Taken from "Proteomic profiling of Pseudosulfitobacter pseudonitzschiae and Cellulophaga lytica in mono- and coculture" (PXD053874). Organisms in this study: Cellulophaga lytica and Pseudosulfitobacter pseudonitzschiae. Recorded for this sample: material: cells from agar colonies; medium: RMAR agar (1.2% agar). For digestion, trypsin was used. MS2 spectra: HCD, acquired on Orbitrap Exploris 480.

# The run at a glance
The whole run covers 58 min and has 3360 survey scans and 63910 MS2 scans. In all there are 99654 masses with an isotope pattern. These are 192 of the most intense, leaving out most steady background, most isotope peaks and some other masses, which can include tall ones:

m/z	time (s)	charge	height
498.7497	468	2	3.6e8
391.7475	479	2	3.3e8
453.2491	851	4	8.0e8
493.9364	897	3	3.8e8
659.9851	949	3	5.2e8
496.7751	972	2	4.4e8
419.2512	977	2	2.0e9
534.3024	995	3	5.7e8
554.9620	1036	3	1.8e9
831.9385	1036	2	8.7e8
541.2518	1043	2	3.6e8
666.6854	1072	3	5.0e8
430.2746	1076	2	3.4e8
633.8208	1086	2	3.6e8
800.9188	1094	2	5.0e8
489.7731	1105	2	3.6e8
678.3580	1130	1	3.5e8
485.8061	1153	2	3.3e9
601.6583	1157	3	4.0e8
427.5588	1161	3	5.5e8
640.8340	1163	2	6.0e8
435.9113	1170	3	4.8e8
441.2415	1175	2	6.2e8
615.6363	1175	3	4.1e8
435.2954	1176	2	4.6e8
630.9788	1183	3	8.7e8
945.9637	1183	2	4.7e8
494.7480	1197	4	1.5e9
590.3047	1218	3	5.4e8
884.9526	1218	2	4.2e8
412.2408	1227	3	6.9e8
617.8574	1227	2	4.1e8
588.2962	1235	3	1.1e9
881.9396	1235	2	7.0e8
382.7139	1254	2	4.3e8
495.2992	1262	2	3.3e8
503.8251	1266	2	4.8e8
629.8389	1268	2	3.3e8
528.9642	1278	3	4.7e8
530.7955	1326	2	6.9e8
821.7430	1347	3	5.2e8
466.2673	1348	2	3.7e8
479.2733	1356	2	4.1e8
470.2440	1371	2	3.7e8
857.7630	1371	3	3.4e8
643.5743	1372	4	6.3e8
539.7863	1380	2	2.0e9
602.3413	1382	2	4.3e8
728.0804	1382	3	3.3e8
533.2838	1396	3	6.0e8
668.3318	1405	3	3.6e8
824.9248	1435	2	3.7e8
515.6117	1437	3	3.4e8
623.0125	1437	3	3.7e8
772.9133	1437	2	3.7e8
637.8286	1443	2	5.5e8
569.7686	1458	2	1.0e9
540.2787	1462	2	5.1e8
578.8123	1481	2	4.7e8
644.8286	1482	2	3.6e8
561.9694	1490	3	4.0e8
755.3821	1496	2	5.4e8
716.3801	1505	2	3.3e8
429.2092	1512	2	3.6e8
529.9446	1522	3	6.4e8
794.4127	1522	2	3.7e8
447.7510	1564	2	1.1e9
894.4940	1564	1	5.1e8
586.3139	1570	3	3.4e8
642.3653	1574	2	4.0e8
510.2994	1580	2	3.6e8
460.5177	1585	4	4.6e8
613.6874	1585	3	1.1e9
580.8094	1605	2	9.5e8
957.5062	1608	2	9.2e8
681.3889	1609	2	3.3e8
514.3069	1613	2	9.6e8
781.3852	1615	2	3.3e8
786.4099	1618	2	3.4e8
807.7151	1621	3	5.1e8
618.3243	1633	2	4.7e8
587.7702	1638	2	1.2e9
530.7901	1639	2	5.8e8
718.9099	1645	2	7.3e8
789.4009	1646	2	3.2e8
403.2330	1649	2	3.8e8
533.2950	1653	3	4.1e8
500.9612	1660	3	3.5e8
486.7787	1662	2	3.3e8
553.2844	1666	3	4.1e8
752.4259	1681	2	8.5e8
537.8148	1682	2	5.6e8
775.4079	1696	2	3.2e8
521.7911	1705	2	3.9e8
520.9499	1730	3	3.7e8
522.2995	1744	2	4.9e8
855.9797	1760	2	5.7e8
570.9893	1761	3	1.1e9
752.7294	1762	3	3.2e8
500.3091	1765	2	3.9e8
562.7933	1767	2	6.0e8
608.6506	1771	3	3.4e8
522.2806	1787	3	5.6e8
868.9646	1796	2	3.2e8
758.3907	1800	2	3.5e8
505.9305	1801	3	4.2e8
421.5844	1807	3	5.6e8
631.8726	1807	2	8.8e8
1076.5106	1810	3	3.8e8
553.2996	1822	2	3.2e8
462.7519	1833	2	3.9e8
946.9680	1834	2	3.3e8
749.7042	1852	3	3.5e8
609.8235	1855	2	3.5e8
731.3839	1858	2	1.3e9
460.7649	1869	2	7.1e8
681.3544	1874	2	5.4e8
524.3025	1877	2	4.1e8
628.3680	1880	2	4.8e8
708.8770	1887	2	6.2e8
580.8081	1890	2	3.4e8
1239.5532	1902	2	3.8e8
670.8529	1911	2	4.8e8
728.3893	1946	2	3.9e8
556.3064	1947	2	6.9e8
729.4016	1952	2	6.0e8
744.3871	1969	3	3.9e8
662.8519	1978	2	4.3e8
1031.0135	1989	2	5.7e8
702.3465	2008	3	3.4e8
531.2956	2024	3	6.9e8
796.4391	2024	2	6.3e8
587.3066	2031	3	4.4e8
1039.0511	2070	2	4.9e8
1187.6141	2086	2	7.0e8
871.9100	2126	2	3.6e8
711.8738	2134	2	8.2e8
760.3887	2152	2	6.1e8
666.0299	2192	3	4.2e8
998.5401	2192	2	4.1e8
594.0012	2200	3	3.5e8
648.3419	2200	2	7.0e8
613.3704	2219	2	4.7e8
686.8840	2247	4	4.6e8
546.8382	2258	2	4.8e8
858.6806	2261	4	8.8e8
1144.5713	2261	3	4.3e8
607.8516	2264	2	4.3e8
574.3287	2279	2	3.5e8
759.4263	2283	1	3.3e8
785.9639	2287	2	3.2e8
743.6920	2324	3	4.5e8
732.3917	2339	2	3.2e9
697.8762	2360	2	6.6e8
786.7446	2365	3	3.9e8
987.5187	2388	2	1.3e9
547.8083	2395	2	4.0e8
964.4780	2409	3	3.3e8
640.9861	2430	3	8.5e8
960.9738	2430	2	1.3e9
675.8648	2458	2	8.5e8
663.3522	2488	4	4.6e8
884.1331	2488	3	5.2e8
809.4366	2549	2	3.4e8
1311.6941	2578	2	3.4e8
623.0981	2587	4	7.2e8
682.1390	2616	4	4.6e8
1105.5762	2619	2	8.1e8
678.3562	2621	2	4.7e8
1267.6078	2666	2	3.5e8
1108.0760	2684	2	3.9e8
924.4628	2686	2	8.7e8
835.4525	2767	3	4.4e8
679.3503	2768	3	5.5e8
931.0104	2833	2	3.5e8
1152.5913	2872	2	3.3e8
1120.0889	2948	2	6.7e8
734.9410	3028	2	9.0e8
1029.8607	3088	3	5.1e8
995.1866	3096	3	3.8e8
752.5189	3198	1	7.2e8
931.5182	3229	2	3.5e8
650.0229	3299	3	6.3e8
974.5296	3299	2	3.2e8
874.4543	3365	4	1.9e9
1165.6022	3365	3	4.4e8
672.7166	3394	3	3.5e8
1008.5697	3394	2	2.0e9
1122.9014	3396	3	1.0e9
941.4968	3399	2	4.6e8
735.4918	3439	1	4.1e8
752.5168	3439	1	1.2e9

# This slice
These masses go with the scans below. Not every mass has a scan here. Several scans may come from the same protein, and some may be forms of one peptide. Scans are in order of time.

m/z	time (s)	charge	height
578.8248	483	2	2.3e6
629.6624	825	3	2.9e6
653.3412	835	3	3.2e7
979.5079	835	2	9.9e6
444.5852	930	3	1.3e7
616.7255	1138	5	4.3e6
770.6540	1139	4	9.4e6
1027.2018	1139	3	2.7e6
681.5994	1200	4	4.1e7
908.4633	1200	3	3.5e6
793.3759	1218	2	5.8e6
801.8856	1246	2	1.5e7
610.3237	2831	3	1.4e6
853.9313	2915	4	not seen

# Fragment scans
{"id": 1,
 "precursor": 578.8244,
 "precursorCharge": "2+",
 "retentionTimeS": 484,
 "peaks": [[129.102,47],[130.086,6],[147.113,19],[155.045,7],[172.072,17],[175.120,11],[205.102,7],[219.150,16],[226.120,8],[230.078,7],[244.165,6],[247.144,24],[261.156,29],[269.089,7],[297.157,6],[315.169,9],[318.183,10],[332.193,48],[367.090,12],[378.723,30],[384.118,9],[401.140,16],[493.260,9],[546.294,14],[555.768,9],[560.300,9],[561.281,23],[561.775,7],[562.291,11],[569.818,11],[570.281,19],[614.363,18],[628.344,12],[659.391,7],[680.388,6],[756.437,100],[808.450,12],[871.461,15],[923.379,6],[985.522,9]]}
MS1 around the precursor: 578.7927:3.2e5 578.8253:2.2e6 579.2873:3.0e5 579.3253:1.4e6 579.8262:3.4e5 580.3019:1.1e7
Peak identities:
129.102	y1-H2O
130.086	y1-NH3
147.113	y1
569.818	parent-H2O++
680.388	b6
808.450	b7
Candidates, best first:
1. RPQANLQTTK - 0.70
2. something unlisted - 0.30
Protein: Protein translocase subunit SecA (secA, F0RFD6), if the peptide is right

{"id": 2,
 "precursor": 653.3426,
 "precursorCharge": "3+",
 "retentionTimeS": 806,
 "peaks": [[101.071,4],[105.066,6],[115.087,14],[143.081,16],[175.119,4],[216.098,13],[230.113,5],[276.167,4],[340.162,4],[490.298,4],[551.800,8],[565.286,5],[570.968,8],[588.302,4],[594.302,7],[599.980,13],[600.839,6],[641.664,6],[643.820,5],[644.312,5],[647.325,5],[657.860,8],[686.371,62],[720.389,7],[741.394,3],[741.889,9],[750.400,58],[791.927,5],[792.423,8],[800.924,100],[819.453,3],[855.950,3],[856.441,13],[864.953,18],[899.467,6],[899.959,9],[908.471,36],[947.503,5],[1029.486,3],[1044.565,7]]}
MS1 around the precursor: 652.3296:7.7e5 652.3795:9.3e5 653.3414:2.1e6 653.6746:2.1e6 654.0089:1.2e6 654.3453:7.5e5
Peak identities:
101.071	immonium Q
115.087	a2
143.081	b2
175.119	y1
216.098	int(SQ)
230.113	b3
276.167	y2
340.162	b4-H2O
490.298	y4
600.839	y10++
657.860	y11++
686.371	y12++
720.389	y6
741.394	y13-H2O++
741.889	y13-NH3++
750.400	y13++
800.924	y14++
819.453	y7
855.950	y15-H2O++
856.441	y15-NH3++
864.953	y15++
899.467	y16-H2O++
899.959	y16-NH3++
908.471	y16++
1044.565	y9
Candidates, best first:
1. AASQTQGNRPQVTETITR - 0.99
Protein: Protein translocase subunit SecA (secA, F0RFD6)

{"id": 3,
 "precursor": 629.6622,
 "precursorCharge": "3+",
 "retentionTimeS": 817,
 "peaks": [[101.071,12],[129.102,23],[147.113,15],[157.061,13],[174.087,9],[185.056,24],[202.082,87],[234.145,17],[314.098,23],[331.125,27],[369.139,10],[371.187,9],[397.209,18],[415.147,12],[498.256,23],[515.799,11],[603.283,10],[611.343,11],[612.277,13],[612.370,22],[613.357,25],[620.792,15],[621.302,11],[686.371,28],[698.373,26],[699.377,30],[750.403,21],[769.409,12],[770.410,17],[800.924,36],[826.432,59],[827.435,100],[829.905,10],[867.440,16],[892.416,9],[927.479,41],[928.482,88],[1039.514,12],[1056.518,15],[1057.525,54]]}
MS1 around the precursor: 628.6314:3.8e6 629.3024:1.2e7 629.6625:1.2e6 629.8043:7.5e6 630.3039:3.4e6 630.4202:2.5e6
Compared with scan 2, the neutral mass is about 71.04 Da lighter. The peaks in common include scan 2's y12++, y13++ and y14++.
Peak identities:
101.071	immonium Q
686.371	y12++
750.403	y13++
800.924	y14++
Candidates, best first:
1. ASQTQGNRPQVTETITR - 0.60
2. SYPGVKISYNPGVGASYK - 0.05
3. something unlisted - 0.35
Protein: Protein translocase subunit SecA (secA, F0RFD6), if the peptide is right

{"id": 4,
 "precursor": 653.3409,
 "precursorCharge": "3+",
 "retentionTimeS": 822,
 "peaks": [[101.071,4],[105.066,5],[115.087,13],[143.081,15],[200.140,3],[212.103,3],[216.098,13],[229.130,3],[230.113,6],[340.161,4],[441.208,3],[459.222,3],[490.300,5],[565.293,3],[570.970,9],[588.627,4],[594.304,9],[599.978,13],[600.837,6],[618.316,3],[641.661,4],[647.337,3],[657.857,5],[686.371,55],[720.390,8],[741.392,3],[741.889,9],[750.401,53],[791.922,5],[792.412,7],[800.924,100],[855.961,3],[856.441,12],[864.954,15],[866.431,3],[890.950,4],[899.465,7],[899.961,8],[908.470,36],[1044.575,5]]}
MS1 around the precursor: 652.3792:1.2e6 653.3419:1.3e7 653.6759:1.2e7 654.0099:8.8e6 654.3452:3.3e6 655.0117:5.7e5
Same precursor as scan 2 and at about the same time. Shared peaks include that scan's y9, y10++, y11++, y12++, y13++, y14++, y15++ and y16++.
Peak identities:
101.071	immonium Q
115.087	a2
143.081	b2
212.103	b3-H2O
216.098	int(SQ)
230.113	b3
340.161	b4-H2O
441.208	b5-H2O
459.222	b5
490.300	y4
600.837	y10++
647.337	parent-H2O+++
657.857	y11++
686.371	y12++
720.390	y6
741.392	y13-H2O++
741.889	y13-NH3++
750.401	y13++
791.922	y14-H2O++
792.412	y14-NH3++
800.924	y14++
856.441	y15-NH3++
864.954	y15++
899.465	y16-H2O++
899.961	y16-NH3++
908.470	y16++
1044.575	y9
Candidates, best first:
1. AASQTQGNRPQVTETITR - 0.99
Protein: Protein translocase subunit SecA (secA, F0RFD6)

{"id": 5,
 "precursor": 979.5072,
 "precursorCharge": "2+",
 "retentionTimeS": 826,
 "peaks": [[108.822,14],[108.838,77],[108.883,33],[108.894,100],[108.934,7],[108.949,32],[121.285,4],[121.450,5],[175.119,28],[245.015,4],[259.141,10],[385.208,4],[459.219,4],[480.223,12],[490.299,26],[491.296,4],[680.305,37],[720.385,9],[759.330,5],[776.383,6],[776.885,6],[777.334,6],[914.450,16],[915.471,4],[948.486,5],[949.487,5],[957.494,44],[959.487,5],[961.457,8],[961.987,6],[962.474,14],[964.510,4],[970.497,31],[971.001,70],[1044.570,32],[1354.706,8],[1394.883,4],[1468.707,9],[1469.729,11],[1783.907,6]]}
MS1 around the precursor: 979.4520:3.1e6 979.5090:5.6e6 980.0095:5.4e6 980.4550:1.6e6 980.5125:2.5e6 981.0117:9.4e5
The same neutral mass as scan 4, in a different charge state and at about the same time. The peaks in common include that scan's b5, y4, y6 and y9.
Peak identities:
175.119	y1
259.141	y2-NH3
459.219	b5
490.299	y4
720.385	y6
776.383	b15-H2O++
776.885	b15-NH3++
914.450	b9
970.497	parent-H2O++
971.001	parent-NH3++
1044.570	y9
1354.706	y12-NH3
1468.707	b14
1783.907	b17
Candidates, best first:
1. AASQTQGNRPQVTETITR - 0.90
Protein: Protein translocase subunit SecA (secA, F0RFD6)

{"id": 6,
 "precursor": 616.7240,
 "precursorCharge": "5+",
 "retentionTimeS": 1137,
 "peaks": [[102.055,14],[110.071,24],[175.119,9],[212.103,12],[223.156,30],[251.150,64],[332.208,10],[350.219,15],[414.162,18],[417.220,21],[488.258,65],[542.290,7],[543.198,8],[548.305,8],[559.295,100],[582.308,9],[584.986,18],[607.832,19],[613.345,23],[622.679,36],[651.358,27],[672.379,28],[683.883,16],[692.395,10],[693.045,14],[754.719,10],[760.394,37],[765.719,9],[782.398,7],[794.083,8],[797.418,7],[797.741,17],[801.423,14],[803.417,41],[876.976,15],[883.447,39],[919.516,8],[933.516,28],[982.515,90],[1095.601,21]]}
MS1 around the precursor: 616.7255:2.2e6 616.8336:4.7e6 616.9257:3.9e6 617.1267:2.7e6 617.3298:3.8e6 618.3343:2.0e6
Peak identities:
102.055	immonium E
175.119	y1
212.103	int(PN)
414.162	int(PNSD)
417.220	y3
488.258	y4
559.295	y5
584.986	b15+++
622.679	b16+++
672.379	y6
683.883	b12++
693.045	b18+++
760.394	b20+++
801.423	y7
803.417	b21+++
876.976	b15++
933.516	b16++
Candidates, best first:
1. TVRRPQANLQTTKEEIPNSDELAAQNR - 0.90
Protein: Protein translocase subunit SecA (secA, F0RFD6)
Probably co-isolated: HLVTMPHIER (2+), giving b2 251.150, b3 350.219, b5 582.308, y5 651.358, y6 782.398, y7 883.447, y8 982.515, y9 1095.601

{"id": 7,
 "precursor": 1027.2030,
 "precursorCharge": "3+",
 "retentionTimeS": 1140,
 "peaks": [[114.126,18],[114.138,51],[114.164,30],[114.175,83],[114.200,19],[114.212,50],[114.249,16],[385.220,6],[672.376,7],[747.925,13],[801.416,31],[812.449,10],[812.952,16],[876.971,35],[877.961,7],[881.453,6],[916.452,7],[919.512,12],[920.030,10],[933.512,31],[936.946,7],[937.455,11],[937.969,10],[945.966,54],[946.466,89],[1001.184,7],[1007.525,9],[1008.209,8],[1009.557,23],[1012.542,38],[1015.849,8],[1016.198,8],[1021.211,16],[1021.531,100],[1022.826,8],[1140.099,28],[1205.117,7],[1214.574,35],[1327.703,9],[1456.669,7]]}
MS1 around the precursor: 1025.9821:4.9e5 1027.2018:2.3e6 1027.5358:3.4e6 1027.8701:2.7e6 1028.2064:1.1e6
Same neutral mass as scan 6, in a different charge state and at about the same time. Shared peaks include that scan's b15++, b16++, y6 and y7.
Peak identities:
672.376	y6
747.925	b13++
801.416	y7
812.449	b14++
812.952	b14++ iso1
876.971	b15++
916.452	y8
933.512	b16++
1021.211	parent-H2O+++
1021.531	parent-NH3+++
1140.099	b20++
1214.574	y11
Candidates, best first:
1. TVRRPQANLQTTKEEIPNSDELAAQNR - 0.90
Protein: Protein translocase subunit SecA (secA, F0RFD6)

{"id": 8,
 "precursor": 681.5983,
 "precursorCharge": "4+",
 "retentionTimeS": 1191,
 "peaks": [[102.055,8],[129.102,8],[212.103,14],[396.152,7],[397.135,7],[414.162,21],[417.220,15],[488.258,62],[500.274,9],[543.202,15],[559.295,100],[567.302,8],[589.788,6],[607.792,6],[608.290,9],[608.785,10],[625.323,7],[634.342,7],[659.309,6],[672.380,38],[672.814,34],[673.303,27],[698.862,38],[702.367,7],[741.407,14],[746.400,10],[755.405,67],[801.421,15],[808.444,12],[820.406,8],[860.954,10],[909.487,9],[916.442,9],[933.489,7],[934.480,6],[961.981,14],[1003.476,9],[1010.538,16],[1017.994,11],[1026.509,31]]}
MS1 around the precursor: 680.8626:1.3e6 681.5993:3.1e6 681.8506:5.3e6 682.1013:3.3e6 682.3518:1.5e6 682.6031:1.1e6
Compared with scan 6, this peptide measures about 356.22 Da lighter. The peaks in common include scan 6's y3, y4, y5, y6 and y7. Moved by the same mass, divided by the ion's charge: that scan's b15++ to 698.862 (b12++ here), b16++ to 755.405 (b13++ here).
Peak identities:
102.055	immonium E
212.103	int(PN)
414.162	int(PNSD)
417.220	y3
488.258	y4
500.274	int(KEEI)
543.202	int(PNSDE)
559.295	y5
567.302	b5
607.792	y11++
608.290	y11++ iso1
634.342	b11++
672.380	y6
698.862	b12++
746.400	b13-H2O++
755.405	b13++
801.421	y7
808.444	b7
860.954	b15++
909.487	b8
916.442	y8
961.981	b17++
1003.476	y9
1010.538	b9
1017.994	b18-NH3++
1026.509	b18++
Candidates, best first:
1. RPQANLQTTKEEIPNSDELAAQNR - 0.99
Protein: Protein translocase subunit SecA (secA, F0RFD6)

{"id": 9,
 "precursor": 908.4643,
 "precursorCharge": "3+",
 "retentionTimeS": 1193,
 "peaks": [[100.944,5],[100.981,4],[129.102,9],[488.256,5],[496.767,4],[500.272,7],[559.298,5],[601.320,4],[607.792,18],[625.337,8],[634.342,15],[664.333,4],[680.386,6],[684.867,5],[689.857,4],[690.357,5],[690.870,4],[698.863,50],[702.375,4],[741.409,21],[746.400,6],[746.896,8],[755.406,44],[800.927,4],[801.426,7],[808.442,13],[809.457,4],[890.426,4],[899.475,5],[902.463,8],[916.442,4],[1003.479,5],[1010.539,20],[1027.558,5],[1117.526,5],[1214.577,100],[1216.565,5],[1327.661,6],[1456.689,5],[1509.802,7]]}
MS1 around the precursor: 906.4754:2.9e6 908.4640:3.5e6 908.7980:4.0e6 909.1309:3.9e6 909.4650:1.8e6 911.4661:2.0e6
Same neutral mass as scan 8, at another charge and at about the same time. The peaks in common include that scan's b12++, b13++, y4, y5, y7, y8, y9 and y11++.
Peak identities:
488.256	y4
496.767	b9-H2O++
500.272	int(KEEI)
559.298	y5
607.792	y11++
625.337	b11-H2O++
634.342	b11++
664.333	y12++
680.386	b6
689.857	b12-H2O++
690.357	b12-NH3++
698.863	b12++
746.400	b13-H2O++
746.896	b13-NH3++
755.406	b13++
801.426	y7
808.442	b7
902.463	parent-H2O+++
916.442	y8
1003.479	y9
1010.539	b9
1117.526	y10
1214.577	y11
1327.661	y12
1509.802	b13
Candidates, best first:
1. RPQANLQTTKEEIPNSDELAAQNR - 0.99
Protein: Protein translocase subunit SecA (secA, F0RFD6)

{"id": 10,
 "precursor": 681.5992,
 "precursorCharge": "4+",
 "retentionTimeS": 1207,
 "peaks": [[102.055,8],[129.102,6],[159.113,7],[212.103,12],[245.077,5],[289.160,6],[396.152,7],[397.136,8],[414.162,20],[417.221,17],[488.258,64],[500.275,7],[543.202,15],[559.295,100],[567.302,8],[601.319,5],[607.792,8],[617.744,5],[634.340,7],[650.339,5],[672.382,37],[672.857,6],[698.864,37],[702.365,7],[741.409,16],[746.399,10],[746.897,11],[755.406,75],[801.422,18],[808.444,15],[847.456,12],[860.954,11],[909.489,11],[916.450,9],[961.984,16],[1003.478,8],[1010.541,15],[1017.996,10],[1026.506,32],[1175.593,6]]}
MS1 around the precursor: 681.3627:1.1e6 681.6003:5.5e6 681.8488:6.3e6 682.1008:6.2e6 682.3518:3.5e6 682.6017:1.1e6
Same neutral mass as scan 9, at another charge and at about the same time. Recurring here: scan 9's b12++, b13++, y4, y5, y7, y8, y9 and y11++.
Peak identities:
102.055	immonium E
212.103	int(PN)
245.077	int(DE)
289.160	y2
414.162	int(PNSD)
417.221	y3
488.258	y4
500.275	int(KEEI)
543.202	int(PNSDE)
559.295	y5
567.302	b5
607.792	y11++
634.340	b11++
672.382	y6
698.864	b12++
746.399	b13-H2O++
746.897	b13-NH3++
755.406	b13++
801.422	y7
808.444	b7
860.954	b15++
909.489	b8
916.450	y8
961.984	b17++
1003.478	y9
1010.541	b9
1017.996	b18-NH3++
1026.506	b18++
Candidates, best first:
1. RPQANLQTTKEEIPNSDELAAQNR - 0.99
Protein: Protein translocase subunit SecA (secA, F0RFD6)

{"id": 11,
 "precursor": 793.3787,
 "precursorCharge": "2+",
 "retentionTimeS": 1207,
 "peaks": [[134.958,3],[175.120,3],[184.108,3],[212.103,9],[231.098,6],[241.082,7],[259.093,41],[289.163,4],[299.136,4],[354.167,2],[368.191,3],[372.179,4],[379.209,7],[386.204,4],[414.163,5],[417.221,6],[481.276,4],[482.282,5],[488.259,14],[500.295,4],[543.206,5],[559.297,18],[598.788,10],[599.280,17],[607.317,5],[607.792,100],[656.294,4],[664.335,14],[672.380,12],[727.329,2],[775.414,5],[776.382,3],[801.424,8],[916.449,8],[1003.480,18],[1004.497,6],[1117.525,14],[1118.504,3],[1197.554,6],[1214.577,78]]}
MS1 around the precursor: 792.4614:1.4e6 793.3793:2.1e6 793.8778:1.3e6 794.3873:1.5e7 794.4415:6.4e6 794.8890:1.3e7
Against scan 8, the neutral mass is about 1137.62 Da lighter. Shared peaks include that scan's y3, y4, y5, y6, y7, y8, y9 and y11++.
Peak identities:
175.120	y1
184.108	int(PN-CO)
212.103	int(PN)
231.098	a2
241.082	b2-H2O
259.093	b2
289.163	y2
299.136	int(PNS)
354.167	b3-H2O
372.179	b3
414.163	int(PNSD)
417.221	y3
488.259	y4
543.206	int(PNSDE)
559.297	y5
598.788	y11-H2O++
599.280	y11-NH3++
607.792	y11++
656.294	int(PNSDEL)
664.335	y12++
672.380	y6
801.424	y7
916.449	y8
1003.480	y9
1117.525	y10
1197.554	y11-NH3
1214.577	y11
Candidates, best first:
1. EEIPNSDELAAQNR - 0.99
Protein: Protein translocase subunit SecA (secA, F0RFD6)

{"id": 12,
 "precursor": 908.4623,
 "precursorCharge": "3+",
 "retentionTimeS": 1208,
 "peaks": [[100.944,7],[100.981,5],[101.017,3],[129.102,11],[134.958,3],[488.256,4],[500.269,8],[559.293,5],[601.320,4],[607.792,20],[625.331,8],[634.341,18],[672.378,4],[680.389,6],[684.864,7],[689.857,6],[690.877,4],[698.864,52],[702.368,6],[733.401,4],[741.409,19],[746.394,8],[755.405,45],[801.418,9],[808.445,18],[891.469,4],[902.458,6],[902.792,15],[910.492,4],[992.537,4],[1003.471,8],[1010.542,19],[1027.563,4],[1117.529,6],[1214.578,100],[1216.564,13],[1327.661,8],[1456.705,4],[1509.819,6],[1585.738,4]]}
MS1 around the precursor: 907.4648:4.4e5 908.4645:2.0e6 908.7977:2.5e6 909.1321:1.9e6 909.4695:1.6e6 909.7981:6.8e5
Same neutral mass as scan 8, at another charge and at about the same time. Shared peaks include that scan's b12++, b13++, y4, y5, y6, y7, y9 and y11++.
Peak identities:
488.256	y4
500.269	int(KEEI)
559.293	y5
607.792	y11++
625.331	b11-H2O++
634.341	b11++
672.378	y6
680.389	b6
689.857	b12-H2O++
698.864	b12++
746.394	b13-H2O++
755.405	b13++
801.418	y7
808.445	b7
891.469	b8-H2O
902.458	parent-H2O+++
902.792	parent-NH3+++
992.537	b9-H2O
1003.471	y9
1010.542	b9
1117.529	y10
1214.578	y11
1327.661	y12
1456.705	y13
1509.819	b13
1585.738	y14
Candidates, best first:
1. RPQANLQTTKEEIPNSDELAAQNR - 0.99
Protein: Protein translocase subunit SecA (secA, F0RFD6)

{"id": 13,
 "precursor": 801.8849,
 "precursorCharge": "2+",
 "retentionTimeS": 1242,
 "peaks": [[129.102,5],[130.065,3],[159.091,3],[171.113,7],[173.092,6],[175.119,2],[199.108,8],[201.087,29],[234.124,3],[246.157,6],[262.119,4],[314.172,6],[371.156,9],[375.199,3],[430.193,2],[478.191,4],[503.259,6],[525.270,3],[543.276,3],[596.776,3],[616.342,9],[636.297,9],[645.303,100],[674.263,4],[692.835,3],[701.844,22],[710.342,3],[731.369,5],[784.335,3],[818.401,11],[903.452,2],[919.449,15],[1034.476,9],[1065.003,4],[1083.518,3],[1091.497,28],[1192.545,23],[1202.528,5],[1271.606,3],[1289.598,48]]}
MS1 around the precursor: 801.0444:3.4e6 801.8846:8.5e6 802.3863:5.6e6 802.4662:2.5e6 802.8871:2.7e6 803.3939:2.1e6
Peak identities:
171.113	int(PT-CO)
173.092	a2
175.119	y1
199.108	int(PT)
201.087	b2
246.157	y2
314.172	b3
371.156	int(PTGD)
375.199	y3
503.259	y4
596.776	y11++
616.342	y5
636.297	y12-H2O++
645.303	y12++
692.835	y13-H2O++
701.844	y13++
731.369	y6
818.401	y7
919.449	y8
1034.476	y9
1091.497	y10
1192.545	y11
1289.598	y12
Candidates, best first:
1. AELPTGDTSDIQEAR - 0.99
Protein: Protein translocase subunit SecA (secA, F0RFD6)

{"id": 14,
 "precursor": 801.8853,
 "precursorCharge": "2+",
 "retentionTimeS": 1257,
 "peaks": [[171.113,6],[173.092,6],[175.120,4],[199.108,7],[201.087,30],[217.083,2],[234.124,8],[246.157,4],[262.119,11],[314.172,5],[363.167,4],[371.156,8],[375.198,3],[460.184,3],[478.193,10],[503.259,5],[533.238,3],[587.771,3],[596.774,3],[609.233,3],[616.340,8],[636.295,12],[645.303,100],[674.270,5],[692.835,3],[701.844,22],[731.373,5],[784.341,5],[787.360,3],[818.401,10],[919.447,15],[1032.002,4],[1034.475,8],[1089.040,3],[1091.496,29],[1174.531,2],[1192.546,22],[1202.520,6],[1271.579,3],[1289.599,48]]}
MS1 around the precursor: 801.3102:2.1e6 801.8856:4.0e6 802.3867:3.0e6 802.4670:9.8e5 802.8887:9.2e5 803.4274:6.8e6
Same precursor as scan 13 and at about the same time. Recurring here: scan 13's y8, y9, y10, y11, y11++, y12, y12++ and y13++.
Peak identities:
171.113	int(PT-CO)
173.092	a2
175.120	y1
199.108	int(PT)
201.087	b2
217.083	int(DT)
246.157	y2
314.172	b3
371.156	int(PTGD)
375.198	y3
503.259	y4
587.771	y11-H2O++
596.774	y11++
616.340	y5
636.295	y12-H2O++
645.303	y12++
692.835	y13-H2O++
701.844	y13++
731.373	y6
818.401	y7
919.447	y8
1034.475	y9
1091.496	y10
1174.531	y11-H2O
1192.546	y11
1271.579	y12-H2O
1289.599	y12
Candidates, best first:
1. AELPTGDTSDIQEAR - 0.99
Protein: Protein translocase subunit SecA (secA, F0RFD6)

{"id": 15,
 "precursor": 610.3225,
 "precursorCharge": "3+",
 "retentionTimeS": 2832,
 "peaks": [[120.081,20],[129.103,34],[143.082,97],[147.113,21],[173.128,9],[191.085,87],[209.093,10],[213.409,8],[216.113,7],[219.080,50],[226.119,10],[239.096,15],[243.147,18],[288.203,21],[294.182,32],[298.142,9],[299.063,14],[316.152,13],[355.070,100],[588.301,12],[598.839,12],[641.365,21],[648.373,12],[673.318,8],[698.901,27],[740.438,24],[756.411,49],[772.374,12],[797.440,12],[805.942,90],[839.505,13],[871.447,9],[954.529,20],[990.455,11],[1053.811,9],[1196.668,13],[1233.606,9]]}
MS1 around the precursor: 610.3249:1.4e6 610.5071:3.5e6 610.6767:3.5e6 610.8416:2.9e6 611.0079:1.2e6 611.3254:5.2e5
Peak identities:
120.081	immonium F
129.103	y1-H2O
147.113	y1
191.085	a2
219.080	b2
243.147	int(NK)
294.182	y2
298.142	int(VDT-H2O)
316.152	int(VDT)
598.839	y10++
641.365	y5
648.373	y11++
698.901	y12++
740.438	y6
756.411	y13++
797.440	y14-NH3++
805.942	y14++
839.505	y7
954.529	y8
990.455	b9
1196.668	y10
Candidates, best first:
1. SMVDTVNKDVVSFLFK - 0.99
Protein: Protein translocase subunit SecA (secA, F0RFD6)

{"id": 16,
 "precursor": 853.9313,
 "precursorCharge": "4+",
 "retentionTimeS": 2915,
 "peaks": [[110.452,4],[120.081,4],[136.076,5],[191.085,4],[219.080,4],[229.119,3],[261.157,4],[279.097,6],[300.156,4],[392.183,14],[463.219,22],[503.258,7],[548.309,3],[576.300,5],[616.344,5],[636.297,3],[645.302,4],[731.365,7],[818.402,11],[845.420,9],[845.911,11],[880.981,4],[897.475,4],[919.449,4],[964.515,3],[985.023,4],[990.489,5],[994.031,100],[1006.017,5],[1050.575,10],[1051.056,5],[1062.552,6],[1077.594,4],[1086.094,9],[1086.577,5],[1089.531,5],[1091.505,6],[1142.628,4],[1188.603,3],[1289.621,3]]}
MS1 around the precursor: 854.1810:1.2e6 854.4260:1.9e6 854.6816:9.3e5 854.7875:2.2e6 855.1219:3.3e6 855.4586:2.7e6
Relative to scan 14, this peptide measures about 1809.94 Da heavier. The peaks in common include that scan's y4, y5, y6, y7, y8, y10 and y12++.
Peak identities:
120.081	immonium F
191.085	a2
219.080	b2
503.258	y4
616.344	y5
636.297	y12-H2O++
645.302	y12++
731.365	y6
818.402	y7
897.475	b16-NH3++
919.449	y8
1006.017	b18++
1062.552	b19++
1089.531	b10
1091.505	y10
1188.603	b11
Candidates, best first:
1. SMVDTVNKDVVSFLFKAELPTGDTSDIQEAR - 0.90
Protein: Protein translocase subunit SecA (secA, F0RFD6)
Probably co-isolated: YDIAIPEGVDANKVLADYVAAIGGK (3+), giving y3 261.157, b2 279.097, b3 392.183, b4 463.219, b5 576.300, y10 964.515, y11 1077.594

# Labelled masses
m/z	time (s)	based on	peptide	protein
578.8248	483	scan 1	RPQANLQTTK (uncertain)	secA, if the peptide is right
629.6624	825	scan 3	ASQTQGNRPQVTETITR (uncertain)	secA, if the peptide is right
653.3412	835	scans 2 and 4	AASQTQGNRPQVTETITR	secA
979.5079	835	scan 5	AASQTQGNRPQVTETITR	secA
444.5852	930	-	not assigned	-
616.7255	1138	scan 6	TVRRPQANLQTTKEEIPNSDELAAQNR	secA
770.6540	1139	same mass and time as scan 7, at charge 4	TVRRPQANLQTTKEEIPNSDELAAQNR	secA
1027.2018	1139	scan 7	TVRRPQANLQTTKEEIPNSDELAAQNR	secA
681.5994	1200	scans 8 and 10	RPQANLQTTKEEIPNSDELAAQNR	secA
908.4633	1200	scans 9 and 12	RPQANLQTTKEEIPNSDELAAQNR	secA
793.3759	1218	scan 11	EEIPNSDELAAQNR	secA
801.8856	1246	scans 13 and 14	AELPTGDTSDIQEAR	secA
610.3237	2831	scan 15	SMVDTVNKDVVSFLFK	secA
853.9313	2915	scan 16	SMVDTVNKDVVSFLFKAELPTGDTSDIQEAR	secA

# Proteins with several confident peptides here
- Scans 2, 4, 5, 6, 7, 8, 9, 10, 11, 12, 13, 14, 15 and 16: 7 peptides of Protein translocase subunit SecA (secA, F0RFD6). These scans cover residues 1002-1077 of its 1120 residues. Scans 1 and 3 may belong here too.